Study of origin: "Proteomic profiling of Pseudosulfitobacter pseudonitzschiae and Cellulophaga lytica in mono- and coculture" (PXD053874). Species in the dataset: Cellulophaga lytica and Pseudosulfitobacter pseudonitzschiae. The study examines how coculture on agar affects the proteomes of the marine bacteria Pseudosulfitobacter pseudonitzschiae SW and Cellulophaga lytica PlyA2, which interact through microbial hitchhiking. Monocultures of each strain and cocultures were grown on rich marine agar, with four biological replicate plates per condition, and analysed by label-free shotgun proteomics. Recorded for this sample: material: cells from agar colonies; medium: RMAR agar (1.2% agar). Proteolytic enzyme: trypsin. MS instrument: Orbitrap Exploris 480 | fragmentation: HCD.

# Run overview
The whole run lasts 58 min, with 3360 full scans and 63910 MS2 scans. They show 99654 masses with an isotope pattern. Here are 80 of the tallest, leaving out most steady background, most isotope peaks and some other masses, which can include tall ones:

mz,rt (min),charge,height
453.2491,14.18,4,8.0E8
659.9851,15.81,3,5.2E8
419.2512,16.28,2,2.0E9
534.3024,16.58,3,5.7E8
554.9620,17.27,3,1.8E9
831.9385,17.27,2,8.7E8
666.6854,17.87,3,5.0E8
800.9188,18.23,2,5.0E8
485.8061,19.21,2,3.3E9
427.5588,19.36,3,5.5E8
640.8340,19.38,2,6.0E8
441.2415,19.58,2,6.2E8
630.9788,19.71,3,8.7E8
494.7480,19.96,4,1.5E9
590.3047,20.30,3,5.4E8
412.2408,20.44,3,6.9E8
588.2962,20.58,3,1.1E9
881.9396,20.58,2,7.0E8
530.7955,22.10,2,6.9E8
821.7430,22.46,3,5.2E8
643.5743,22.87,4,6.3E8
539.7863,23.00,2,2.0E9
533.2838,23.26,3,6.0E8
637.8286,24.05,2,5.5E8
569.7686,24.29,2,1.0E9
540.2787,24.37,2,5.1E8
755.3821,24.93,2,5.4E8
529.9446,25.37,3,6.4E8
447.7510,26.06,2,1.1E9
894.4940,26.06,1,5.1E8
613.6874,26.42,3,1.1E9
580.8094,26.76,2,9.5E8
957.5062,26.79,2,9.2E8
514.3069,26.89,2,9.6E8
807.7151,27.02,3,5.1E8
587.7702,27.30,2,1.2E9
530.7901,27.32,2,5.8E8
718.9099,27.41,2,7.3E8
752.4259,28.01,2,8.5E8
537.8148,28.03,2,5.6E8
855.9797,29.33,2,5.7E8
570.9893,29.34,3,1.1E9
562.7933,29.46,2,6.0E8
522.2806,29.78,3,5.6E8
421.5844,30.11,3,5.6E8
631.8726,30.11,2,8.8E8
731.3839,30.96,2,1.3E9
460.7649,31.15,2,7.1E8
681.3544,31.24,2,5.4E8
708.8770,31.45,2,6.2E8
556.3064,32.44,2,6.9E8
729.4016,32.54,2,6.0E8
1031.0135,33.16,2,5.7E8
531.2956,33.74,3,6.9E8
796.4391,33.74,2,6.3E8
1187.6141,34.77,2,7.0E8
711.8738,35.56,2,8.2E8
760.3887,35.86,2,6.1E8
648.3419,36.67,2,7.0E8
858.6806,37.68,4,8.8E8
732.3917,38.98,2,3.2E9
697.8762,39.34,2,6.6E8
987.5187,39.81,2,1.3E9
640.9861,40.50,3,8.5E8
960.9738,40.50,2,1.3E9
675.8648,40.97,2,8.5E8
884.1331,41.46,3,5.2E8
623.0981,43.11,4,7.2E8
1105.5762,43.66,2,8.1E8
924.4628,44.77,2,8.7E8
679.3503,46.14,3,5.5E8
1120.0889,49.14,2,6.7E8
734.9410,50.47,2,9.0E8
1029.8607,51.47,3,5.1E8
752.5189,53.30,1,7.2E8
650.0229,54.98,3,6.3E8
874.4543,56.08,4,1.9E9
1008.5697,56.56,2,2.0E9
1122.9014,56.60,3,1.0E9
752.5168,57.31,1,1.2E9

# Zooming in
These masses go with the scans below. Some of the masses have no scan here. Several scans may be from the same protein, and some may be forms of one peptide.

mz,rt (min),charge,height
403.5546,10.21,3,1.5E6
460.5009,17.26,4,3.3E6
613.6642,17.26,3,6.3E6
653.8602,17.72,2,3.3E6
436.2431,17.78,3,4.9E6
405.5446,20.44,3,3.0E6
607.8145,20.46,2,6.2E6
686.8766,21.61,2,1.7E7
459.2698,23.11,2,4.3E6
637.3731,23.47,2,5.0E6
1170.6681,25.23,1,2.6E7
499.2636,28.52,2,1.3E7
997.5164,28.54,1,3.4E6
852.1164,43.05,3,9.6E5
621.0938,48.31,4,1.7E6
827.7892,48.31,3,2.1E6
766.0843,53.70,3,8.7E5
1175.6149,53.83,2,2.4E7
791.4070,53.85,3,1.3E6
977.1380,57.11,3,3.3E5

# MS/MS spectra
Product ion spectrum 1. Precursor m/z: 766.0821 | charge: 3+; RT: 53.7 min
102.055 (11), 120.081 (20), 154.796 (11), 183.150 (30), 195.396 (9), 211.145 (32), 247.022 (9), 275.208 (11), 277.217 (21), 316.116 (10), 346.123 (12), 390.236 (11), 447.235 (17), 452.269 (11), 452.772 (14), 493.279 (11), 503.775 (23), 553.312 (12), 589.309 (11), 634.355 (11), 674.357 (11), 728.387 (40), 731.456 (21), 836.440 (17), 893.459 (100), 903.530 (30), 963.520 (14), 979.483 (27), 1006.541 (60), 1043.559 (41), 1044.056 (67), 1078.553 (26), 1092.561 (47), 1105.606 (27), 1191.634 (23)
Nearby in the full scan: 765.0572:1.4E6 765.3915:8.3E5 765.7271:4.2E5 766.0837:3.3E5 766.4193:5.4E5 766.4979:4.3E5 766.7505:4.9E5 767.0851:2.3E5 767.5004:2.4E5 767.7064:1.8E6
Ions assigned:
| m/z | ion |
|---|---|
| 275.208 | y2 |
| 390.236 | y3 |
| 634.355 | y5 |
| 836.440 | y7 |
| 893.459 | y8 |
| 447.235 | y8^2 |
| 1006.541 | y9 |
| 503.775 | y9^2 |
| 1105.606 | y10 |
| 553.312 | y10^2 |
| 1043.559 | y19^2 |
| 728.387 | y20^3 |
| 211.145 | b2 |
| 963.520 | b9 |
| 1092.561 | b10 |
| 1191.634 | b11 |
| 183.150 | a2 |
| 493.279 | int. PPQAV |
| 102.055 | imm. E |
| 1044.056 | y19^2 isotope |
Candidates, best first:
1. IPPQAVDLEEVVIGAMMIDKK - 0.99
From: Replicative DNA helicase (Celly_2399, F0RH12)

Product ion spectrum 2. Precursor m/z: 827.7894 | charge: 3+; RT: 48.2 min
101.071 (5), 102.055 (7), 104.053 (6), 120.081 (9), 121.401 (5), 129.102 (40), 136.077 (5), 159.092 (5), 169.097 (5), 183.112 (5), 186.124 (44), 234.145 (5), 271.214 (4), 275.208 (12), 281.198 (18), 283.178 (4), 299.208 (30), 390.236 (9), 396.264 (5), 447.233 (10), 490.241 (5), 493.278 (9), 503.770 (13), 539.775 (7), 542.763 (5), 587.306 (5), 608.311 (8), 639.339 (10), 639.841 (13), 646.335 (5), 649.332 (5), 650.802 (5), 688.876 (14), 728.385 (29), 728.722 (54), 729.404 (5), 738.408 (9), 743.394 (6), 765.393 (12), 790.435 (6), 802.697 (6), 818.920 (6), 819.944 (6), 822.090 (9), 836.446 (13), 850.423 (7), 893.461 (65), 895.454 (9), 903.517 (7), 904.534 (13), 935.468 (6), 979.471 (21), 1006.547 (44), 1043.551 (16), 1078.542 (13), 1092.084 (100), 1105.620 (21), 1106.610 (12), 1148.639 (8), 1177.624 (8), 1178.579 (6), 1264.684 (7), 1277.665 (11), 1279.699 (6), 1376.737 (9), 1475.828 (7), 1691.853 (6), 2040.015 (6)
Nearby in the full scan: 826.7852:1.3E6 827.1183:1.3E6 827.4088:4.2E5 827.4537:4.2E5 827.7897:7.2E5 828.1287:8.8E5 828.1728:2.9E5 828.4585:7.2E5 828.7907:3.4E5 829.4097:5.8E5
Compared with scan 1, the neutral mass is about 185.12 Da heavier. Shared peaks include that scan's y7, y8, y8^2, y9, y9^2, y10, y19^2 and y20^3. Moved by the same mass: that scan's b2 to 396.264 (b4 here), b9 to 1148.639 (b11 here), b10 to 1277.665 (b12 here), b11 to 1376.737 (b13 here).
Ions assigned:
| m/z | ion |
|---|---|
| 275.208 | y2 |
| 390.236 | y3 |
| 765.393 | y6 |
| 836.446 | y7 |
| 893.461 | y8 |
| 447.233 | y8^2 |
| 1006.547 | y9 |
| 503.770 | y9^2 |
| 1105.620 | y10 |
| 1043.551 | y19^2 |
| 1092.084 | y20^2 |
| 728.385 | y20^3 |
| 186.124 | b2 |
| 299.208 | b3 |
| 396.264 | b4 |
| 1148.639 | b11 |
| 1277.665 | b12 |
| 639.339 | b12^2 |
| 1376.737 | b13 |
| 688.876 | b13^2 |
| 1475.828 | b14 |
| 738.408 | b14^2 |
| 129.102 | y1-H2O |
| 169.097 | b2-NH3 |
| 281.198 | b3-H2O |
| 729.404 | b14-H2O^2 |
| 271.214 | a3 |
| 493.278 | int. PPQAV |
| 101.071 | imm. Q |
| 102.055 | imm. E |
| 104.053 | imm. M |
| 639.841 | b12^2 isotope |
| 728.722 | y20^3 isotope |
Candidates, best first:
1. GKIPPQAVDLEEVVIGAMMIDKK - 0.99
From: Replicative DNA helicase (Celly_2399, F0RH12)

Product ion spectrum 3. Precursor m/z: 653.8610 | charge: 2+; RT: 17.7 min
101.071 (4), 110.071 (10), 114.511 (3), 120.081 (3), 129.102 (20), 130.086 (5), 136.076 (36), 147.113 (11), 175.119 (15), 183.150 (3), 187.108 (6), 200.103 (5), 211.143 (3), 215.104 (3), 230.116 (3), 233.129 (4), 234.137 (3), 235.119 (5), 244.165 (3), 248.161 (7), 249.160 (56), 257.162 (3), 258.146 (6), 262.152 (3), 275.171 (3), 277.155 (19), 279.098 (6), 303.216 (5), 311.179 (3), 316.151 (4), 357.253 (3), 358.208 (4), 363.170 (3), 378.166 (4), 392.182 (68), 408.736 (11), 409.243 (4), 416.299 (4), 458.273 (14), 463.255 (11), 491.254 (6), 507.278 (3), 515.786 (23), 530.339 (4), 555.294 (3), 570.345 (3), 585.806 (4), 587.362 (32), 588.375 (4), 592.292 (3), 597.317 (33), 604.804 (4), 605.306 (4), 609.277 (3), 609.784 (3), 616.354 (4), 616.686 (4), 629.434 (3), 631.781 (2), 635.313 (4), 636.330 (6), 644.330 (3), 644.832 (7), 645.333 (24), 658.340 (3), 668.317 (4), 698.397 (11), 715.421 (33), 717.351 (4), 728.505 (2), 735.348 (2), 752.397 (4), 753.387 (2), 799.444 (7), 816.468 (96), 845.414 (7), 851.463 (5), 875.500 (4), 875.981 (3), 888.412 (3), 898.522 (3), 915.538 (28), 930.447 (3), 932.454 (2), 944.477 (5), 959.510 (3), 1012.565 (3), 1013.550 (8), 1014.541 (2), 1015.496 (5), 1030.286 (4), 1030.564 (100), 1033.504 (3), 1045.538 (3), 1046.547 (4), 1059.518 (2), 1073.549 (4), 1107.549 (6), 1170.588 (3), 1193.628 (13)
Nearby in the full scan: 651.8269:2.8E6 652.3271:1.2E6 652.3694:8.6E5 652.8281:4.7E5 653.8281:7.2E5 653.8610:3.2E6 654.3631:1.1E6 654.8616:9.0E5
Ions assigned:
| m/z | ion |
|---|---|
| 175.119 | y1 |
| 303.216 | y2 |
| 416.299 | y3 |
| 530.339 | y4 |
| 587.362 | y5 |
| 715.421 | y6 |
| 816.468 | y7 |
| 408.736 | y7^2 |
| 915.538 | y8 |
| 458.273 | y8^2 |
| 1030.564 | y9 |
| 515.786 | y9^2 |
| 1193.628 | y10 |
| 597.317 | y10^2 |
| 277.155 | b2 |
| 392.182 | b3 |
| 491.254 | b4 |
| 592.292 | b5 |
| 698.397 | y6-NH3 |
| 799.444 | y7-NH3 |
| 507.278 | y9-NH3^2 |
| 249.160 | a2 |
| 463.255 | a4 |
| 187.108 | int. DV-CO |
| 215.104 | int. DV |
| 230.116 | int. TQ |
| 279.098 | int. YD |
| 316.151 | int. DVT |
| 378.166 | int. YDV |
| 101.071 | imm. Q |
| 136.076 | imm. Y |
Candidates, best first:
1. LYDVTQGNLKR - 0.99
From: Replicative DNA helicase (Celly_2399, F0RH12)

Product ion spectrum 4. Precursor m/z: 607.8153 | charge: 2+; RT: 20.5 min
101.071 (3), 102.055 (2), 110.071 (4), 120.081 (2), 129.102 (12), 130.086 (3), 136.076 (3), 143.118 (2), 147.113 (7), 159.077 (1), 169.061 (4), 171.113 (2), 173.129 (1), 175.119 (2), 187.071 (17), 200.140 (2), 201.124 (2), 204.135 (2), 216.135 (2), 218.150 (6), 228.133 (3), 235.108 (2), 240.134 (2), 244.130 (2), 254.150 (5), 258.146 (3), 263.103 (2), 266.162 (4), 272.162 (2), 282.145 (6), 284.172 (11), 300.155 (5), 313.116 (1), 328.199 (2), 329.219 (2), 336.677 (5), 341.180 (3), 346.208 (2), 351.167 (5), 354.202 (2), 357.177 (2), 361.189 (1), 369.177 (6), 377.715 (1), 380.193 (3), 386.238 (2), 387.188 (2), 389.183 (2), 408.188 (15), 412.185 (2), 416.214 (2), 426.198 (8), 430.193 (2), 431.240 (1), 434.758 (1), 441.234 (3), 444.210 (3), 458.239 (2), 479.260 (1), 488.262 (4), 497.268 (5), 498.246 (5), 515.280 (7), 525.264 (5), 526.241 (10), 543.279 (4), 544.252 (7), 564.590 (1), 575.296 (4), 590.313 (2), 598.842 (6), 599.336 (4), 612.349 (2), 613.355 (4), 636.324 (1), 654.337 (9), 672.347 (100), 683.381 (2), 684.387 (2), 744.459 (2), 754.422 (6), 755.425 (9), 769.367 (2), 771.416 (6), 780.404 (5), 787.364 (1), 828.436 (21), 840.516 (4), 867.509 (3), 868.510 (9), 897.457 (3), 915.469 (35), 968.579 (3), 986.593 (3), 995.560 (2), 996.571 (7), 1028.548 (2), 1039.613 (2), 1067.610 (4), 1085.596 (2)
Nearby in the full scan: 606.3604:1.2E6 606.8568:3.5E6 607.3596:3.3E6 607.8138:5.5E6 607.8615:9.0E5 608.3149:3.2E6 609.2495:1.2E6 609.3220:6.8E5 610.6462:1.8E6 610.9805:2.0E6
Ions assigned:
| m/z | ion |
|---|---|
| 147.113 | y1 |
| 284.172 | y2 |
| 431.240 | y3 |
| 488.262 | y4 |
| 575.296 | y5 |
| 672.347 | y6 |
| 336.677 | y6^2 |
| 771.416 | y7 |
| 828.436 | y8 |
| 915.469 | y9 |
| 458.239 | y9^2 |
| 1028.548 | y10 |
| 187.071 | b2 |
| 300.155 | b3 |
| 387.188 | b4 |
| 444.210 | b5 |
| 543.279 | b6 |
| 129.102 | y1-H2O |
| 130.086 | y1-NH3 |
| 266.162 | y2-H2O |
| 654.337 | y6-H2O |
| 897.457 | y9-H2O |
| 169.061 | b2-H2O |
| 282.145 | b3-H2O |
| 369.177 | b4-H2O |
| 426.198 | b5-H2O |
| 525.264 | b6-H2O |
| 102.055 | a1 |
| 159.077 | a2 |
| 272.162 | a3 |
| 416.214 | a5 |
| 515.280 | a6 |
| 143.118 | int. GL-CO |
| 171.113 | int. GL |
| 173.129 | int. LS-CO |
| 201.124 | int. LS |
| 240.134 | int. GLS-H2O |
| 244.130 | int. SGV |
| 254.150 | int. GVP |
| 258.146 | int. GLS |
| 341.180 | int. SGVP |
| 389.183 | int. PSGF |
| 526.241 | int. PSGFH |
| 110.071 | imm. H |
| 120.081 | imm. F |
Candidates, best first:
1. EGLSGVPSGFHK - 0.99
From: Replicative DNA helicase (Celly_2399, F0RH12)

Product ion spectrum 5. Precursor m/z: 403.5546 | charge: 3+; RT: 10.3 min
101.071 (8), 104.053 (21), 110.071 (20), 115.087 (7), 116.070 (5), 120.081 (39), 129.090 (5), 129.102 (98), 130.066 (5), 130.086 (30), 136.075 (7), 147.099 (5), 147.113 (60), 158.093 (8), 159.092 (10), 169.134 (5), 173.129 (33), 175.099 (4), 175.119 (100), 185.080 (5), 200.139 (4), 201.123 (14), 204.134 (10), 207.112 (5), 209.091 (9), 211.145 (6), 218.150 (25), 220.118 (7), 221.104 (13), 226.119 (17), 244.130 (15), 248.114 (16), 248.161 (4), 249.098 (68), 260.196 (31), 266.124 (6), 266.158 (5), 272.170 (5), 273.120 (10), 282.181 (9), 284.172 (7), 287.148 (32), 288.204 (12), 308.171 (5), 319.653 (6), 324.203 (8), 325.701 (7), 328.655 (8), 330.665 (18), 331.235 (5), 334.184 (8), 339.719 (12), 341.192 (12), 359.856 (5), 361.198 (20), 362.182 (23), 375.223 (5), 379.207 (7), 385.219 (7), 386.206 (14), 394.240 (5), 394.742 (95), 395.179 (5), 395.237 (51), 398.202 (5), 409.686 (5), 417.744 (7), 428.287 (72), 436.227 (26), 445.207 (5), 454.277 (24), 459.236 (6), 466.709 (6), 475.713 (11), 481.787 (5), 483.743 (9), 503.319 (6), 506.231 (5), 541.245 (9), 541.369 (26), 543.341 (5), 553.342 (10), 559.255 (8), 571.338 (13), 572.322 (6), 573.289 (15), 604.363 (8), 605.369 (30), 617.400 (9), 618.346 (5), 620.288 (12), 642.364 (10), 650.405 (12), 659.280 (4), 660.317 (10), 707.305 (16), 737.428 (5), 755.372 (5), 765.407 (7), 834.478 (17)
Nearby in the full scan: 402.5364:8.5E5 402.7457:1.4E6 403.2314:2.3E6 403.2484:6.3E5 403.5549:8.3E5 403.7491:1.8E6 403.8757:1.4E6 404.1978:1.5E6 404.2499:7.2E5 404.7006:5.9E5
Ions assigned:
| m/z | ion |
|---|---|
| 147.113 | y1 |
| 284.172 | y2 |
| 341.192 | y3 |
| 454.277 | y4 |
| 553.342 | y5 |
| 650.405 | y6 |
| 325.701 | y6^2 |
| 737.428 | y7 |
| 834.478 | y8 |
| 417.744 | y8^2 |
| 481.787 | y9^2 |
| 559.255 | b5 |
| 328.655 | b6^2 |
| 755.372 | b7 |
| 129.102 | y1-H2O |
| 130.086 | y1-NH3 |
| 266.158 | y2-H2O |
| 541.245 | b5-H2O |
| 319.653 | b6-H2O^2 |
| 104.053 | imm. M |
| 110.071 | imm. H |
Candidates, best first:
1. MDKPSPVLGHK - 0.99
From: Replicative DNA helicase (Celly_2399, F0RH12)

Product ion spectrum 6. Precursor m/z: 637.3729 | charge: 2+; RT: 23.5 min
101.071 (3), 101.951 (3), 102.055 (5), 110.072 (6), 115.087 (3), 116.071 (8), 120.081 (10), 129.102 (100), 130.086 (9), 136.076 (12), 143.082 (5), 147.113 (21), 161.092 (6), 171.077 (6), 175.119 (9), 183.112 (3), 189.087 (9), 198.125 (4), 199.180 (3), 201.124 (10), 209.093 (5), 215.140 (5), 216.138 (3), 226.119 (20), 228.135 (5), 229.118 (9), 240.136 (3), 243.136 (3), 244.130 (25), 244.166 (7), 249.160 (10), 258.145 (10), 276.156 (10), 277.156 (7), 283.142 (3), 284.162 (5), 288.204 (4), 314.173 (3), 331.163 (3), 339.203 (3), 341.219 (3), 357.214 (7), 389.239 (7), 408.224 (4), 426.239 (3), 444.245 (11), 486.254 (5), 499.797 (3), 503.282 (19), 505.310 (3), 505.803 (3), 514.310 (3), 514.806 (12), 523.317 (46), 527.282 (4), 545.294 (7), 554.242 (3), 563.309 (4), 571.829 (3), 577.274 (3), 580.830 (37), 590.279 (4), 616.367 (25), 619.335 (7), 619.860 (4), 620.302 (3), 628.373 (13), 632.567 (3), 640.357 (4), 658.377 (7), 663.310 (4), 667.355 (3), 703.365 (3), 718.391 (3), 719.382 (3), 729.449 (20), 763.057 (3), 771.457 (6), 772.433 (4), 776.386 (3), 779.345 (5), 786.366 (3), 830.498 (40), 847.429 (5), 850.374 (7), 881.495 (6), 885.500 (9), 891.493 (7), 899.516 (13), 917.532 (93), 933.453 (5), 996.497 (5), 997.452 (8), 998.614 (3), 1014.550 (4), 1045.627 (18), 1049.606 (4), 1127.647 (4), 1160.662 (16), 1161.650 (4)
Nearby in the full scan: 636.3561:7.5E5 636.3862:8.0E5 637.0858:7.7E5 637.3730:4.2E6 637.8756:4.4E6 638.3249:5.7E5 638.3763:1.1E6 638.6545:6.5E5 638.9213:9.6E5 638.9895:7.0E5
Ions assigned:
| m/z | ion |
|---|---|
| 147.113 | y1 |
| 276.156 | y2 |
| 389.239 | y3 |
| 503.282 | y4 |
| 616.367 | y5 |
| 729.449 | y6 |
| 830.498 | y7 |
| 917.532 | y8 |
| 1045.627 | y9 |
| 523.317 | y9^2 |
| 1160.662 | y10 |
| 580.830 | y10^2 |
| 229.118 | b2 |
| 357.214 | b3 |
| 444.245 | b4 |
| 545.294 | b5 |
| 658.377 | b6 |
| 771.457 | b7 |
| 885.500 | b8 |
| 499.797 | b9^2 |
| 129.102 | y1-H2O |
| 130.086 | y1-NH3 |
| 258.145 | y2-H2O |
| 486.254 | y4-NH3 |
| 899.516 | y8-H2O |
| 514.310 | y9-H2O^2 |
| 514.806 | y9-NH3^2 |
| 571.829 | y10-H2O^2 |
| 339.203 | b3-H2O |
| 426.239 | b4-H2O |
| 527.282 | b5-H2O |
| 201.124 | a2 |
| 161.092 | int. ST-CO |
| 171.077 | int. ST-H2O |
| 189.087 | int. ST |
| 215.140 | int. TI |
| 228.135 | int. IN |
| 243.136 | int. LE |
| 244.130 | int. DK |
| 331.163 | int. DKS |
| 341.219 | int. IIN |
| 102.055 | imm. E |
Candidates, best first:
1. IDKSTIINLEK - 0.99
From: Replicative DNA helicase (Celly_2399, F0RH12)

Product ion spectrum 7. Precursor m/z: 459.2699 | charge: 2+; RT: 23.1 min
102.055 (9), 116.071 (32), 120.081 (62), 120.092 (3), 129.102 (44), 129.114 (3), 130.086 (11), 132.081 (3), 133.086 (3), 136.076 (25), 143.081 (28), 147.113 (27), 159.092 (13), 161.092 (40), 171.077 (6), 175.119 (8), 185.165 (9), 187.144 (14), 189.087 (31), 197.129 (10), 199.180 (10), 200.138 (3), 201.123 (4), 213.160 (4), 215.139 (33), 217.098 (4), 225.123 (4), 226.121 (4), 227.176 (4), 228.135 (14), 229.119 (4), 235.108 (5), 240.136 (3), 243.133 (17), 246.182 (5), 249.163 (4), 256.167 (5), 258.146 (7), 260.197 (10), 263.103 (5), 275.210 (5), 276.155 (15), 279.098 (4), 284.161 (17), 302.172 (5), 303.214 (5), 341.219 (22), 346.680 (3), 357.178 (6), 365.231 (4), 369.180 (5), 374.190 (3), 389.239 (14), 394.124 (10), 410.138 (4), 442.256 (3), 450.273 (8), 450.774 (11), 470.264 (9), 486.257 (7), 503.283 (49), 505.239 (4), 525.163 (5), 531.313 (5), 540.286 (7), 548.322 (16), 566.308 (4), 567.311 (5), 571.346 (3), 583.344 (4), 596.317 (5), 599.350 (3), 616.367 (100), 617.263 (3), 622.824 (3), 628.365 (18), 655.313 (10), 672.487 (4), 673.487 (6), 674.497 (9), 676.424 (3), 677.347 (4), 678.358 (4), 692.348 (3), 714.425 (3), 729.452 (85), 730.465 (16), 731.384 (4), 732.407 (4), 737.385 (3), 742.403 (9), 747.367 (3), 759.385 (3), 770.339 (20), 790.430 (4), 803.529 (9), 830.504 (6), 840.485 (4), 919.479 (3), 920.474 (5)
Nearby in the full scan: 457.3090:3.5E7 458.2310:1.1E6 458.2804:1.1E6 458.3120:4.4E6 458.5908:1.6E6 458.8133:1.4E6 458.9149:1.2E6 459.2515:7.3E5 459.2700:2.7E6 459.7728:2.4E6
Relative to scan 6, the neutral mass is about 356.21 Da lighter. Shared peaks include that scan's y1, y2, y3, y4, y5, y6 and y7. Shifted by that mass: scan 6's b5 to 189.087 (b2 here), b6 to 302.172 (b3 here).
Ions assigned:
| m/z | ion |
|---|---|
| 147.113 | y1 |
| 276.155 | y2 |
| 389.239 | y3 |
| 503.283 | y4 |
| 616.367 | y5 |
| 729.452 | y6 |
| 365.231 | y6^2 |
| 830.504 | y7 |
| 189.087 | b2 |
| 302.172 | b3 |
| 129.102 | y1-H2O |
| 130.086 | y1-NH3 |
| 258.146 | y2-H2O |
| 486.257 | y4-NH3 |
| 171.077 | b2-H2O |
| 284.161 | b3-H2O |
| 161.092 | a2 |
| 341.219 | int. IIN |
| 357.178 | int. NLE |
| 470.264 | int. INLE |
| 102.055 | imm. E |
Candidates, best first:
1. STIINLEK - 0.99
From: Replicative DNA helicase (Celly_2399, F0RH12)

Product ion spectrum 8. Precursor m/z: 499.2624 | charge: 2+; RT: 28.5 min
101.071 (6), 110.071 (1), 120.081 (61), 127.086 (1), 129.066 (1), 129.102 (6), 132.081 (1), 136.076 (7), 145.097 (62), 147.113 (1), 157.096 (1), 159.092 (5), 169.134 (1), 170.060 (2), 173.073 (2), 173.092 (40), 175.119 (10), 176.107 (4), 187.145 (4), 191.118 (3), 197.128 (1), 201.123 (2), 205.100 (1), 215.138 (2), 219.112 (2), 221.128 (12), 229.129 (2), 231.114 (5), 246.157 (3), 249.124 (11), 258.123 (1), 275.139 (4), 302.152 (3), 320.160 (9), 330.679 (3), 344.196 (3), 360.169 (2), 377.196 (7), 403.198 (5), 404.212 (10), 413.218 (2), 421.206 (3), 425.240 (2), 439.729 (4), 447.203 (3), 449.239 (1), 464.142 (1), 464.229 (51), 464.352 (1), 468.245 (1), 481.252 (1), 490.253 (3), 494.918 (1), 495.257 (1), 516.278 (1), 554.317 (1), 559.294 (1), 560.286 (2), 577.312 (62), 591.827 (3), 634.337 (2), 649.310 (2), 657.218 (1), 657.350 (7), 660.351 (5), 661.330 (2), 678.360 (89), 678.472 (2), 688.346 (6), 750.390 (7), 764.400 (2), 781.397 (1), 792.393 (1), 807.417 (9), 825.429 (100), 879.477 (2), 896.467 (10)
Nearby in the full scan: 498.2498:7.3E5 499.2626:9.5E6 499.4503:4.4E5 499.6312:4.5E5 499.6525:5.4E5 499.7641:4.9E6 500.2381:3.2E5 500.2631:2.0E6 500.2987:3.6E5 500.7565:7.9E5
Ions assigned:
| m/z | ion |
|---|---|
| 175.119 | y1 |
| 246.157 | y2 |
| 377.196 | y3 |
| 464.229 | y4 |
| 577.312 | y5 |
| 678.360 | y6 |
| 825.429 | y7 |
| 413.218 | y7^2 |
| 896.467 | y8 |
| 173.092 | b2 |
| 320.160 | b3 |
| 421.206 | b4 |
| 229.129 | y2-NH3 |
| 360.169 | y3-NH3 |
| 447.203 | y4-NH3 |
| 560.286 | y5-NH3 |
| 660.351 | y6-H2O |
| 661.330 | y6-NH3 |
| 330.679 | y6-H2O^2 |
| 807.417 | y7-H2O |
| 404.212 | y7-H2O^2 |
| 439.729 | y8-H2O^2 |
| 302.152 | b3-H2O |
| 403.198 | b4-H2O |
| 516.278 | b5-H2O |
| 145.097 | a2 |
| 490.253 | precursor-H2O^2 |
| 187.145 | int. TL-CO |
| 191.118 | int. AF-CO |
| 197.128 | int. TL-H2O |
| 201.123 | int. LS |
| 215.138 | int. TL |
| 219.112 | int. AF |
| 221.128 | int. FT-CO |
| 231.114 | int. FT-H2O |
| 249.124 | int. FT |
| 449.239 | int. FTLS |
| 120.081 | imm. F |
Candidates, best first:
1. TAFTLSMAR - 0.99
From: Replicative DNA helicase (Celly_2399, F0RH12)

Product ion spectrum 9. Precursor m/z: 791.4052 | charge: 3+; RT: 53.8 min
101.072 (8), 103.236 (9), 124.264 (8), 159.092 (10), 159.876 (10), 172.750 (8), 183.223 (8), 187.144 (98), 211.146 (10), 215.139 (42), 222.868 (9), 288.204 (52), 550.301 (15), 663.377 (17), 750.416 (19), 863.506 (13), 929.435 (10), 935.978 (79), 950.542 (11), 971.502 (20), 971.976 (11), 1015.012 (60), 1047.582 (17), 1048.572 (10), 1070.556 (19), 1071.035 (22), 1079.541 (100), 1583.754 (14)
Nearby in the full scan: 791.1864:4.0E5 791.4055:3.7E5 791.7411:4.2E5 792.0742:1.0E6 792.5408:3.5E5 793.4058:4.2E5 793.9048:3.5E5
Ions assigned:
| m/z | ion |
|---|---|
| 288.204 | y2 |
| 550.301 | y4 |
| 663.377 | y5 |
| 750.416 | y6 |
| 863.506 | y7 |
| 950.542 | y8 |
| 1047.582 | y9 |
| 935.978 | y16^2 |
| 971.502 | y17^2 |
| 1015.012 | y18^2 |
| 1079.541 | y19^2 |
| 215.139 | b2 |
| 1071.035 | y19-NH3^2 |
| 187.144 | a2 |
| 211.146 | int. PL |
Candidates, best first:
1. TLESAPLFIDDTPSLSIFDLR with a sodium ion in place of a proton (+21.982 Da) (unlocalised) - 0.90
From: Replicative DNA helicase (Celly_2399, F0RH12)

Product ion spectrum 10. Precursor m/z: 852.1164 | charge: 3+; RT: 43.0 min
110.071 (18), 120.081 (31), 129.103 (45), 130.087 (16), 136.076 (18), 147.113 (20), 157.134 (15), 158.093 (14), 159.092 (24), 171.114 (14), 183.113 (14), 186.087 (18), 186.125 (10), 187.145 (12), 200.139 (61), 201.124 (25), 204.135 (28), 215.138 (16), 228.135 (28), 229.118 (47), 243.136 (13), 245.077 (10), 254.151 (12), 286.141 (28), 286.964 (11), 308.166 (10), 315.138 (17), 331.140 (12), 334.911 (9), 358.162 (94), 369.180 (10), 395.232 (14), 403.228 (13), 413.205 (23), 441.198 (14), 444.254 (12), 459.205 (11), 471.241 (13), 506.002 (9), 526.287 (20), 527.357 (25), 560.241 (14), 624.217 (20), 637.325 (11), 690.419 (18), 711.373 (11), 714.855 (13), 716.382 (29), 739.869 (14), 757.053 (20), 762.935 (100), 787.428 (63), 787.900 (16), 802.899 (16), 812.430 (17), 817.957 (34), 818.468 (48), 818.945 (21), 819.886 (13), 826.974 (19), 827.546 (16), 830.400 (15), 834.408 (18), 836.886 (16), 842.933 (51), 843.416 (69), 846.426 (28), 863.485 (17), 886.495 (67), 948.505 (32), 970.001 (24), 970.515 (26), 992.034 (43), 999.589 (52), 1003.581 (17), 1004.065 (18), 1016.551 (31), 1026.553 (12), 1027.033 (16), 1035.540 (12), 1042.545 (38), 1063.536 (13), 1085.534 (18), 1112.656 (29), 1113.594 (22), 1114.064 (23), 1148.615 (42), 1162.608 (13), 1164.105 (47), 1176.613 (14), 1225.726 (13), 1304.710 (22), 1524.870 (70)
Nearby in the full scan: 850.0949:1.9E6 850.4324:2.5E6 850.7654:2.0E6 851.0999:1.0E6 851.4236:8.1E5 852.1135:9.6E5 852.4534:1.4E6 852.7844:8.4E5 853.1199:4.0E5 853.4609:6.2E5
Ions assigned:
| m/z | ion |
|---|---|
| 147.113 | y1 |
| 204.135 | y2 |
| 716.382 | y7 |
| 787.428 | y8 |
| 886.495 | y9 |
| 999.589 | y10 |
| 1112.656 | y11 |
| 1225.726 | y12 |
| 1524.870 | y15 |
| 762.935 | y15^2 |
| 826.974 | y16^2 |
| 948.505 | y18^2 |
| 992.034 | y19^2 |
| 1042.545 | y20^2 |
| 229.118 | b2 |
| 358.162 | b3 |
| 471.241 | b4 |
| 129.103 | y1-H2O |
| 130.087 | y1-NH3 |
| 186.125 | y2-H2O |
| 817.957 | y16-H2O^2 |
| 201.124 | a2 |
| 846.426 | precursor-NH3^3 |
| 331.140 | int. SGW |
| 413.205 | int. PSDL |
| 526.287 | int. PSDLI |
| 159.092 | imm. W |
Candidates, best first:
1. LDELTSGWQPSDLIIVAARPGMGK - 0.99
From: Replicative DNA helicase (Celly_2399, F0RH12)

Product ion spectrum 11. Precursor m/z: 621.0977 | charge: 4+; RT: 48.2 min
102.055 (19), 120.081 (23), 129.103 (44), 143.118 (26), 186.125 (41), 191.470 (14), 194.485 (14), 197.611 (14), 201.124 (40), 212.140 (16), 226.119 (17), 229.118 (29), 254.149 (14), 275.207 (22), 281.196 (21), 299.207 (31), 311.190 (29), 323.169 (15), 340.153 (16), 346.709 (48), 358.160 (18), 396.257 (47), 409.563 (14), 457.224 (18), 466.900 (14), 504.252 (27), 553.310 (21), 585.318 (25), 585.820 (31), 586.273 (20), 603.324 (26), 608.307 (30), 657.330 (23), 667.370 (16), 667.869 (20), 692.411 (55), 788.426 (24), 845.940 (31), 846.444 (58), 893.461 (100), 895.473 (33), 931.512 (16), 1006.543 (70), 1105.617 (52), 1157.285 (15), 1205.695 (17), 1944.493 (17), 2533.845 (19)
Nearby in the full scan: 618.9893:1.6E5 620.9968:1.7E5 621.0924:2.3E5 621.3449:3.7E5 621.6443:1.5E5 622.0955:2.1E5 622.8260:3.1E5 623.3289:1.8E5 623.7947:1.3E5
The same neutral mass as scan 2, in a different charge state and at about the same time. Shared peaks include that scan's b2, b3, b4, y2, y8, y9 and y10.
Ions assigned:
| m/z | ion |
|---|---|
| 275.207 | y2 |
| 893.461 | y8 |
| 1006.543 | y9 |
| 1105.617 | y10 |
| 553.310 | y10^2 |
| 667.370 | y12^2 |
| 788.426 | y14^2 |
| 845.940 | y15^2 |
| 895.473 | y16^2 |
| 186.125 | b2 |
| 299.207 | b3 |
| 396.257 | b4 |
| 311.190 | b6^2 |
| 692.411 | b7 |
| 346.709 | b7^2 |
| 129.103 | y1-H2O |
| 281.196 | b3-H2O |
| 201.124 | int. DL-CO |
| 226.119 | int. PQ |
| 229.118 | int. DL |
| 323.169 | int. PPQ |
| 340.153 | int. DLE-H2O |
| 358.160 | int. DLE |
| 608.307 | int. PPQAVD |
| 102.055 | imm. E |
| 667.869 | y12^2 isotope |
| 846.444 | y15^2 isotope |
Candidates, best first:
1. GKIPPQAVDLEEVVIGAMMIDKK - 0.90
From: Replicative DNA helicase (Celly_2399, F0RH12)

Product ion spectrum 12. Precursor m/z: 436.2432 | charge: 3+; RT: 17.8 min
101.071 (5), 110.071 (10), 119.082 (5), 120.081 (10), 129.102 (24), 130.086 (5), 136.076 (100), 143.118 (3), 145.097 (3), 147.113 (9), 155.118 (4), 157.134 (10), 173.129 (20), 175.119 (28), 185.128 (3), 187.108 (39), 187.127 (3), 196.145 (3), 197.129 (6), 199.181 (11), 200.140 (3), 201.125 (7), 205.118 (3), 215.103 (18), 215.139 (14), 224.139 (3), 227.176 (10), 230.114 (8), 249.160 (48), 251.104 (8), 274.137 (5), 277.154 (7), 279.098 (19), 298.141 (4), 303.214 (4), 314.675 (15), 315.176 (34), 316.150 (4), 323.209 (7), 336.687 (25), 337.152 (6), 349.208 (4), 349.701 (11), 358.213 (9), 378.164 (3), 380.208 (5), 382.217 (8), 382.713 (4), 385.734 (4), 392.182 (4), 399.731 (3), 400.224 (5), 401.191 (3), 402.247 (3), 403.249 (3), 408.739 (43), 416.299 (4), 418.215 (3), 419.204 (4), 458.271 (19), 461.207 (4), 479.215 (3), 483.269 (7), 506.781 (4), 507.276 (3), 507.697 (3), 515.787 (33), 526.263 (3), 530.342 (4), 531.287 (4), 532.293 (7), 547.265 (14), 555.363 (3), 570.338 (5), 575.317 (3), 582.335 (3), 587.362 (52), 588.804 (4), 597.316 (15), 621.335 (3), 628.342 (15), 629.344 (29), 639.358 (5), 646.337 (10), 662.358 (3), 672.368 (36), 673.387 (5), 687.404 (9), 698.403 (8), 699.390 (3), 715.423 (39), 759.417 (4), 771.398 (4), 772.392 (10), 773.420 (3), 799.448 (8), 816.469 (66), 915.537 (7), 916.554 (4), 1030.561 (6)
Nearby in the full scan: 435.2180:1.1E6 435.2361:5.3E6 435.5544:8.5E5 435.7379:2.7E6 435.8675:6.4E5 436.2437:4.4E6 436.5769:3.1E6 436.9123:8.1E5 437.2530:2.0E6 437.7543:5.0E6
Same neutral mass as scan 3, in a different charge state and at about the same time. Shared peaks include that scan's y6, y7, y7^2, y8, y8^2, y9, y9^2 and y10^2.
Ions assigned:
| m/z | ion |
|---|---|
| 175.119 | y1 |
| 303.214 | y2 |
| 416.299 | y3 |
| 530.342 | y4 |
| 587.362 | y5 |
| 715.423 | y6 |
| 358.213 | y6^2 |
| 816.469 | y7 |
| 408.739 | y7^2 |
| 915.537 | y8 |
| 458.271 | y8^2 |
| 1030.561 | y9 |
| 515.787 | y9^2 |
| 597.316 | y10^2 |
| 277.154 | b2 |
| 392.182 | b3 |
| 200.140 | y3-NH3^2 |
| 570.338 | y5-NH3 |
| 349.701 | y6-NH3^2 |
| 799.448 | y7-NH3 |
| 399.731 | y7-H2O^2 |
| 400.224 | y7-NH3^2 |
| 506.781 | y9-H2O^2 |
| 507.276 | y9-NH3^2 |
| 588.804 | y10-NH3^2 |
| 249.160 | a2 |
| 173.129 | int. VT-CO |
| 187.108 | int. DV-CO |
| 201.125 | int. VT |
| 215.103 | int. DV |
| 230.114 | int. TQ |
| 251.104 | int. YD-CO |
| 279.098 | int. YD |
| 298.141 | int. DVT-H2O |
| 316.150 | int. DVT |
| 378.164 | int. YDV |
| 479.215 | int. YDVT |
| 101.071 | imm. Q |
| 136.076 | imm. Y |
Candidates, best first:
1. LYDVTQGNLKR - 0.99
From: Replicative DNA helicase (Celly_2399, F0RH12)

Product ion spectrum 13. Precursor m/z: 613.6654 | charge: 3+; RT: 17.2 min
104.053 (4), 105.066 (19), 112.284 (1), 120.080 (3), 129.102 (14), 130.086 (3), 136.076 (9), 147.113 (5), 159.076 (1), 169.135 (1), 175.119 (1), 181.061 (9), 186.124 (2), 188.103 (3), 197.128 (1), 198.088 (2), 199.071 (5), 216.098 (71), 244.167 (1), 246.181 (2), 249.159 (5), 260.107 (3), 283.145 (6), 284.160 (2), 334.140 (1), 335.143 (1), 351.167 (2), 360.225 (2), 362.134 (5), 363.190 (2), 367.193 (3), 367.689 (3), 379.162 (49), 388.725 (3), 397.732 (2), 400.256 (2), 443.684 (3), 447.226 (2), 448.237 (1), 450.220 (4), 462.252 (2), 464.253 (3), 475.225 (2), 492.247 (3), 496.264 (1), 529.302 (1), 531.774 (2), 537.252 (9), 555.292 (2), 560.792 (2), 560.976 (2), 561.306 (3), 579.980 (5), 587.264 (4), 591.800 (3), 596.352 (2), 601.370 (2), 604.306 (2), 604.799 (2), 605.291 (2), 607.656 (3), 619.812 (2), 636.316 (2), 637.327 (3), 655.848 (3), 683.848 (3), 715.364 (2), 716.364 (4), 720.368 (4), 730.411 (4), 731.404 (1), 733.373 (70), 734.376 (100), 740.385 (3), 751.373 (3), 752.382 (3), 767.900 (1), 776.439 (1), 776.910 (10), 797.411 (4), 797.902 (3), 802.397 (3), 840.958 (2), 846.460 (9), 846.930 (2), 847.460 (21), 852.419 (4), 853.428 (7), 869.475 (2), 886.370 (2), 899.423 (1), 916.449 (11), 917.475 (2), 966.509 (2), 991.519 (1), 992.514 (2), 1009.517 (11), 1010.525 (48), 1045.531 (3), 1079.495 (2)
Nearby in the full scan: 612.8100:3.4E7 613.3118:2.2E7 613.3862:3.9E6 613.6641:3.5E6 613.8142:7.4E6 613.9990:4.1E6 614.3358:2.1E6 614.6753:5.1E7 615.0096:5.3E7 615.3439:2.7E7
Ions assigned:
| m/z | ion |
|---|---|
| 147.113 | y1 |
| 246.181 | y2 |
| 360.225 | y3 |
| 601.370 | y5 |
| 730.411 | y6 |
| 1045.531 | y8 |
| 591.800 | y9^2 |
| 655.848 | y10^2 |
| 720.368 | y11^2 |
| 776.910 | y12^2 |
| 840.958 | y13^2 |
| 560.976 | y13^3 |
| 869.475 | y14^2 |
| 579.980 | y14^3 |
| 159.076 | b2 |
| 400.256 | b4 |
| 529.302 | b5 |
| 397.732 | b7^2 |
| 462.252 | b8^2 |
| 555.292 | b9^2 |
| 619.812 | b10^2 |
| 683.848 | b11^2 |
| 740.385 | b12^2 |
| 797.411 | b13^2 |
| 129.102 | y1-H2O |
| 130.086 | y1-NH3 |
| 767.900 | y12-H2O^2 |
| 776.439 | b7-H2O |
| 388.725 | b7-H2O^2 |
| 607.656 | precursor-H2O^3 |
| 561.306 | y13^3 isotope |
Candidates, best first:
1. TGKLEKHEWEQLNVK - 0.90
From: Replicative DNA helicase (Celly_2399, F0RH12)
Likely interfering peptide: SQYIPVSSTDK [z=2] - b2 216.098, y3 363.190, b3 379.162, y4 450.220, b4 492.247, y5 537.252, y6 636.316, y7 733.373, y8 846.460, y9 1009.517

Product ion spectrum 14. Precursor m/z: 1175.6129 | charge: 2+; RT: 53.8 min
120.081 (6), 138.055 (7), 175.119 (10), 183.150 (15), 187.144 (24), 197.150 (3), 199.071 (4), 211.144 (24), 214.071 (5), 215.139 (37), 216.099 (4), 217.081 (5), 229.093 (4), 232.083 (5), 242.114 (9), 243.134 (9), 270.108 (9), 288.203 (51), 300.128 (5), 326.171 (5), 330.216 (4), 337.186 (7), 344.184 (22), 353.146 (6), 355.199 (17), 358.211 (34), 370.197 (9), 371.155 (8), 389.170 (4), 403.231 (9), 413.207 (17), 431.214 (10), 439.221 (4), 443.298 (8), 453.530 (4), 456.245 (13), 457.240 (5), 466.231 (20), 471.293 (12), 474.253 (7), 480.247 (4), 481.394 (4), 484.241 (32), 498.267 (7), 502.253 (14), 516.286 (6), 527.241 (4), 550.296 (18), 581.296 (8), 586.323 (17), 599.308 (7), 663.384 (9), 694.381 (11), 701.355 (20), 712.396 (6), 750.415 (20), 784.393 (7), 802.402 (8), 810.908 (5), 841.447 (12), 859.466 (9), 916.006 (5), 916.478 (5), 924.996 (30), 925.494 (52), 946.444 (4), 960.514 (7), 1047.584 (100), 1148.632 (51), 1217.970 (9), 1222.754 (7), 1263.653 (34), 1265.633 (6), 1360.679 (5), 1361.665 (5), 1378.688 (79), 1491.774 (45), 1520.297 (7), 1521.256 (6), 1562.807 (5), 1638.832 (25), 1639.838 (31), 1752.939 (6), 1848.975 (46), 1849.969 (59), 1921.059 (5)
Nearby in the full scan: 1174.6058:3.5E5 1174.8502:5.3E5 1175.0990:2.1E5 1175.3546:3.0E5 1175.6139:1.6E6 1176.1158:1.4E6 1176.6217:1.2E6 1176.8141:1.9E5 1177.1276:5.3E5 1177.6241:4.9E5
Relative to scan 9, this peptide measures about 21.98 Da lighter. The peaks in common include that scan's b2, y2, y4, y5, y6 and y9. Moved by the same mass, divided by the ion's charge: that scan's y16^2 to 924.996, y17^2 to 960.514.
Ions assigned:
| m/z | ion |
|---|---|
| 175.119 | y1 |
| 288.203 | y2 |
| 403.231 | y3 |
| 550.296 | y4 |
| 663.384 | y5 |
| 750.415 | y6 |
| 1047.584 | y9 |
| 1148.632 | y10 |
| 1263.653 | y11 |
| 1378.688 | y12 |
| 1491.774 | y13 |
| 1638.832 | y14 |
| 1848.975 | y16 |
| 924.996 | y16^2 |
| 960.514 | y17^2 |
| 215.139 | b2 |
| 344.184 | b3 |
| 431.214 | b4 |
| 502.253 | b5 |
| 599.308 | b6 |
| 712.396 | b7 |
| 859.466 | b8 |
| 1360.679 | y12-H2O |
| 1361.665 | y12-NH3 |
| 810.908 | y14-H2O^2 |
| 916.478 | y16-NH3^2 |
| 326.171 | b3-H2O |
| 413.207 | b4-H2O |
| 484.241 | b5-H2O |
| 581.296 | b6-H2O |
| 694.381 | b7-H2O |
| 841.447 | b8-H2O |
| 187.144 | a2 |
| 474.253 | a5 |
| 183.150 | int. PL-CO |
| 199.071 | int. ES-H2O |
| 211.144 | int. PL |
| 217.081 | int. ES |
| 243.134 | int. LE |
| 358.211 | int. PLF |
| 586.323 | int. PLFID |
| 701.355 | int. PLFIDD |
| 120.081 | imm. F |
| 925.494 | y16^2 isotope |
| 1639.838 | y14 isotope |
| 1849.969 | y16 isotope |
Candidates, best first:
1. TLESAPLFIDDTPSLSIFDLR - 0.99
From: Replicative DNA helicase (Celly_2399, F0RH12)

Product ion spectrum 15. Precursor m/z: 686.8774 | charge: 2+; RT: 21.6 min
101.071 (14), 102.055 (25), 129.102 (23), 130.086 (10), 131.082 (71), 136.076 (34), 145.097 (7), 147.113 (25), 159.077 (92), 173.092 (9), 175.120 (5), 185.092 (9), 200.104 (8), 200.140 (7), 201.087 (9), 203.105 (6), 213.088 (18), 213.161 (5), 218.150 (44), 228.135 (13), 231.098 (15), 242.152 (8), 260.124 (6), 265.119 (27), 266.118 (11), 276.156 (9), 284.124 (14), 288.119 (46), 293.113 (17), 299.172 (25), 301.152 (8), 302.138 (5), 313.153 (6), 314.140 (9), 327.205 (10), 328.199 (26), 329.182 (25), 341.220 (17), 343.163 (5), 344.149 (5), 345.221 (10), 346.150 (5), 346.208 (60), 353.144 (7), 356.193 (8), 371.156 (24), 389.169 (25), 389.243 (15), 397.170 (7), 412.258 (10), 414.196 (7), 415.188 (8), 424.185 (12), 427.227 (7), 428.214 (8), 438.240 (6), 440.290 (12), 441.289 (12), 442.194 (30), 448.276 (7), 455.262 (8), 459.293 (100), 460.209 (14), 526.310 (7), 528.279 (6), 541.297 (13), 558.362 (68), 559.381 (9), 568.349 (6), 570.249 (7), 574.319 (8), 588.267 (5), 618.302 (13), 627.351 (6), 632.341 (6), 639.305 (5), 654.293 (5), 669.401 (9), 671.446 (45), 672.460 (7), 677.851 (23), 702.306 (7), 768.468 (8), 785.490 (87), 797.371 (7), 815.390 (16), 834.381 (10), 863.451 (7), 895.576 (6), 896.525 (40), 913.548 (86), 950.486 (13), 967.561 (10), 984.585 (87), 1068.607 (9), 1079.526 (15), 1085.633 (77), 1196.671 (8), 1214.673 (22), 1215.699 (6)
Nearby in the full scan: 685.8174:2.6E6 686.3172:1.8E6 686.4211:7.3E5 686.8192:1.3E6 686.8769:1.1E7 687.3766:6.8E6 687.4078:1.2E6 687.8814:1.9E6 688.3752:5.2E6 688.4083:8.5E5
Ions assigned:
| m/z | ion |
|---|---|
| 147.113 | y1 |
| 218.150 | y2 |
| 346.208 | y3 |
| 459.293 | y4 |
| 558.362 | y5 |
| 671.446 | y6 |
| 785.490 | y7 |
| 913.548 | y8 |
| 984.585 | y9 |
| 1085.633 | y10 |
| 1214.673 | y11 |
| 159.077 | b2 |
| 288.119 | b3 |
| 389.169 | b4 |
| 460.209 | b5 |
| 588.267 | b6 |
| 702.306 | b7 |
| 815.390 | b8 |
| 129.102 | y1-H2O |
| 130.086 | y1-NH3 |
| 200.140 | y2-H2O |
| 328.199 | y3-H2O |
| 329.182 | y3-NH3 |
| 768.468 | y7-NH3 |
| 896.525 | y8-NH3 |
| 967.561 | y9-NH3 |
| 1068.607 | y10-NH3 |
| 1196.671 | y11-H2O |
| 371.156 | b4-H2O |
| 442.194 | b5-H2O |
| 570.249 | b6-H2O |
| 131.082 | a2 |
| 260.124 | a3 |
| 145.097 | int. TA-CO |
| 173.092 | int. TA |
| 200.104 | int. AQ |
| 201.087 | int. AE |
| 203.105 | int. ET-CO |
| 213.088 | int. ET-H2O |
| 213.161 | int. LV |
| 228.135 | int. NL |
| 231.098 | int. ET |
| 242.152 | int. IQ |
| 301.152 | int. TAQ |
| 327.205 | int. NLV |
| 341.220 | int. VIQ |
| 356.193 | int. QNL |
| 412.258 | int. VIQA |
| 440.290 | int. NLVI |
| 455.262 | int. QNLV |
| 101.071 | imm. Q |
| 102.055 | imm. E |
Candidates, best first:
1. SAETAQNLVIQAK - 0.99
From: Replicative DNA helicase (Celly_2399, F0RH12)

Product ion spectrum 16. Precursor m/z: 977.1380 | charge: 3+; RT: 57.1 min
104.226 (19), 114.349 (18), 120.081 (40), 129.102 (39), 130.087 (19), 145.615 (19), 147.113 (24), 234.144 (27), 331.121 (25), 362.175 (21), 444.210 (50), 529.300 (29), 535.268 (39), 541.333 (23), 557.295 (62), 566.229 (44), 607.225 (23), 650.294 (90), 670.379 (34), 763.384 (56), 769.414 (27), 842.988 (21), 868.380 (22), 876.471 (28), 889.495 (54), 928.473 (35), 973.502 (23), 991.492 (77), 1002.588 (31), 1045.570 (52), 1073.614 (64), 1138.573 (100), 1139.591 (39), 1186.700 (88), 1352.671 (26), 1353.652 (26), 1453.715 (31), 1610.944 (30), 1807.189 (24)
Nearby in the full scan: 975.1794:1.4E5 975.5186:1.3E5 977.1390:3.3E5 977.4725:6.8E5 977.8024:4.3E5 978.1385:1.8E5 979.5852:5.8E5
Ions assigned:
| m/z | ion |
|---|---|
| 147.113 | y1 |
| 234.144 | y2 |
| 535.268 | y5 |
| 650.294 | y6 |
| 763.384 | y7 |
| 876.471 | y8 |
| 991.492 | y9 |
| 1138.573 | y10 |
| 1352.671 | y12 |
| 1453.715 | y13 |
| 444.210 | b4 |
| 557.295 | b5 |
| 670.379 | b6 |
| 129.102 | y1-H2O |
| 130.087 | y1-NH3 |
| 973.502 | y9-H2O |
| 529.300 | a5 |
| 362.175 | int. DVF |
| 120.081 | imm. F |
Candidates, best first:
1. ISNEIIQEAYDEATDVFDLLDTAESK - 0.99
From: Replicative DNA helicase (Celly_2399, F0RH12)
Likely interfering peptide: SGAEPTLILALTAGLMAVAR [z=2] - b8 769.414, y9 889.495, y11 1073.614, y12 1186.700

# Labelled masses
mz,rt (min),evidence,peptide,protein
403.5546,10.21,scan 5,MDKPSPVLGHK,Replicative DNA helicase (F0RH12)
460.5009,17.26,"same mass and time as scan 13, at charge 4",TGKLEKHEWEQLNVK,Replicative DNA helicase (F0RH12)
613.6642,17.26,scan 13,TGKLEKHEWEQLNVK,Replicative DNA helicase (F0RH12)
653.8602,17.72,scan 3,LYDVTQGNLKR,Replicative DNA helicase (F0RH12)
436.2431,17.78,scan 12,LYDVTQGNLKR,Replicative DNA helicase (F0RH12)
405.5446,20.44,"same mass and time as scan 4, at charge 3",EGLSGVPSGFHK,Replicative DNA helicase (F0RH12)
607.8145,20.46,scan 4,EGLSGVPSGFHK,Replicative DNA helicase (F0RH12)
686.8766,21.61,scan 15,SAETAQNLVIQAK,Replicative DNA helicase (F0RH12)
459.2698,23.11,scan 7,STIINLEK,Replicative DNA helicase (F0RH12)
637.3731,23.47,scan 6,IDKSTIINLEK,Replicative DNA helicase (F0RH12)
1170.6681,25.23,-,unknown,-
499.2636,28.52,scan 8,TAFTLSMAR,Replicative DNA helicase (F0RH12)
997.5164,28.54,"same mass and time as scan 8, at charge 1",TAFTLSMAR,Replicative DNA helicase (F0RH12)
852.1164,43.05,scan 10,LDELTSGWQPSDLIIVAARPGMGK,Replicative DNA helicase (F0RH12)
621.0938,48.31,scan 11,GKIPPQAVDLEEVVIGAMMIDKK,Replicative DNA helicase (F0RH12)
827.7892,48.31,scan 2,GKIPPQAVDLEEVVIGAMMIDKK,Replicative DNA helicase (F0RH12)
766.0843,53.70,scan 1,IPPQAVDLEEVVIGAMMIDKK,Replicative DNA helicase (F0RH12)
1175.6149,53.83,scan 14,TLESAPLFIDDTPSLSIFDLR,Replicative DNA helicase (F0RH12)
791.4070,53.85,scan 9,"TLESAPLFIDDTPSLSIFDLR plus a sodium ion in place of a proton (+21.982 Da), site not determined",Replicative DNA helicase (F0RH12)
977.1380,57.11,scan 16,ISNEIIQEAYDEATDVFDLLDTAESK,Replicative DNA helicase (F0RH12)

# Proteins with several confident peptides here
- Scans 1, 2, 3, 4, 5, 6, 7, 8, 9, 10, 11, 12, 13, 14, 15 and 16: 13 peptides of Replicative DNA helicase (Celly_2399, F0RH12). These scans cover residues 7-51, 143-192, 202-246, 286-300 and 303-323 of its 522 residues.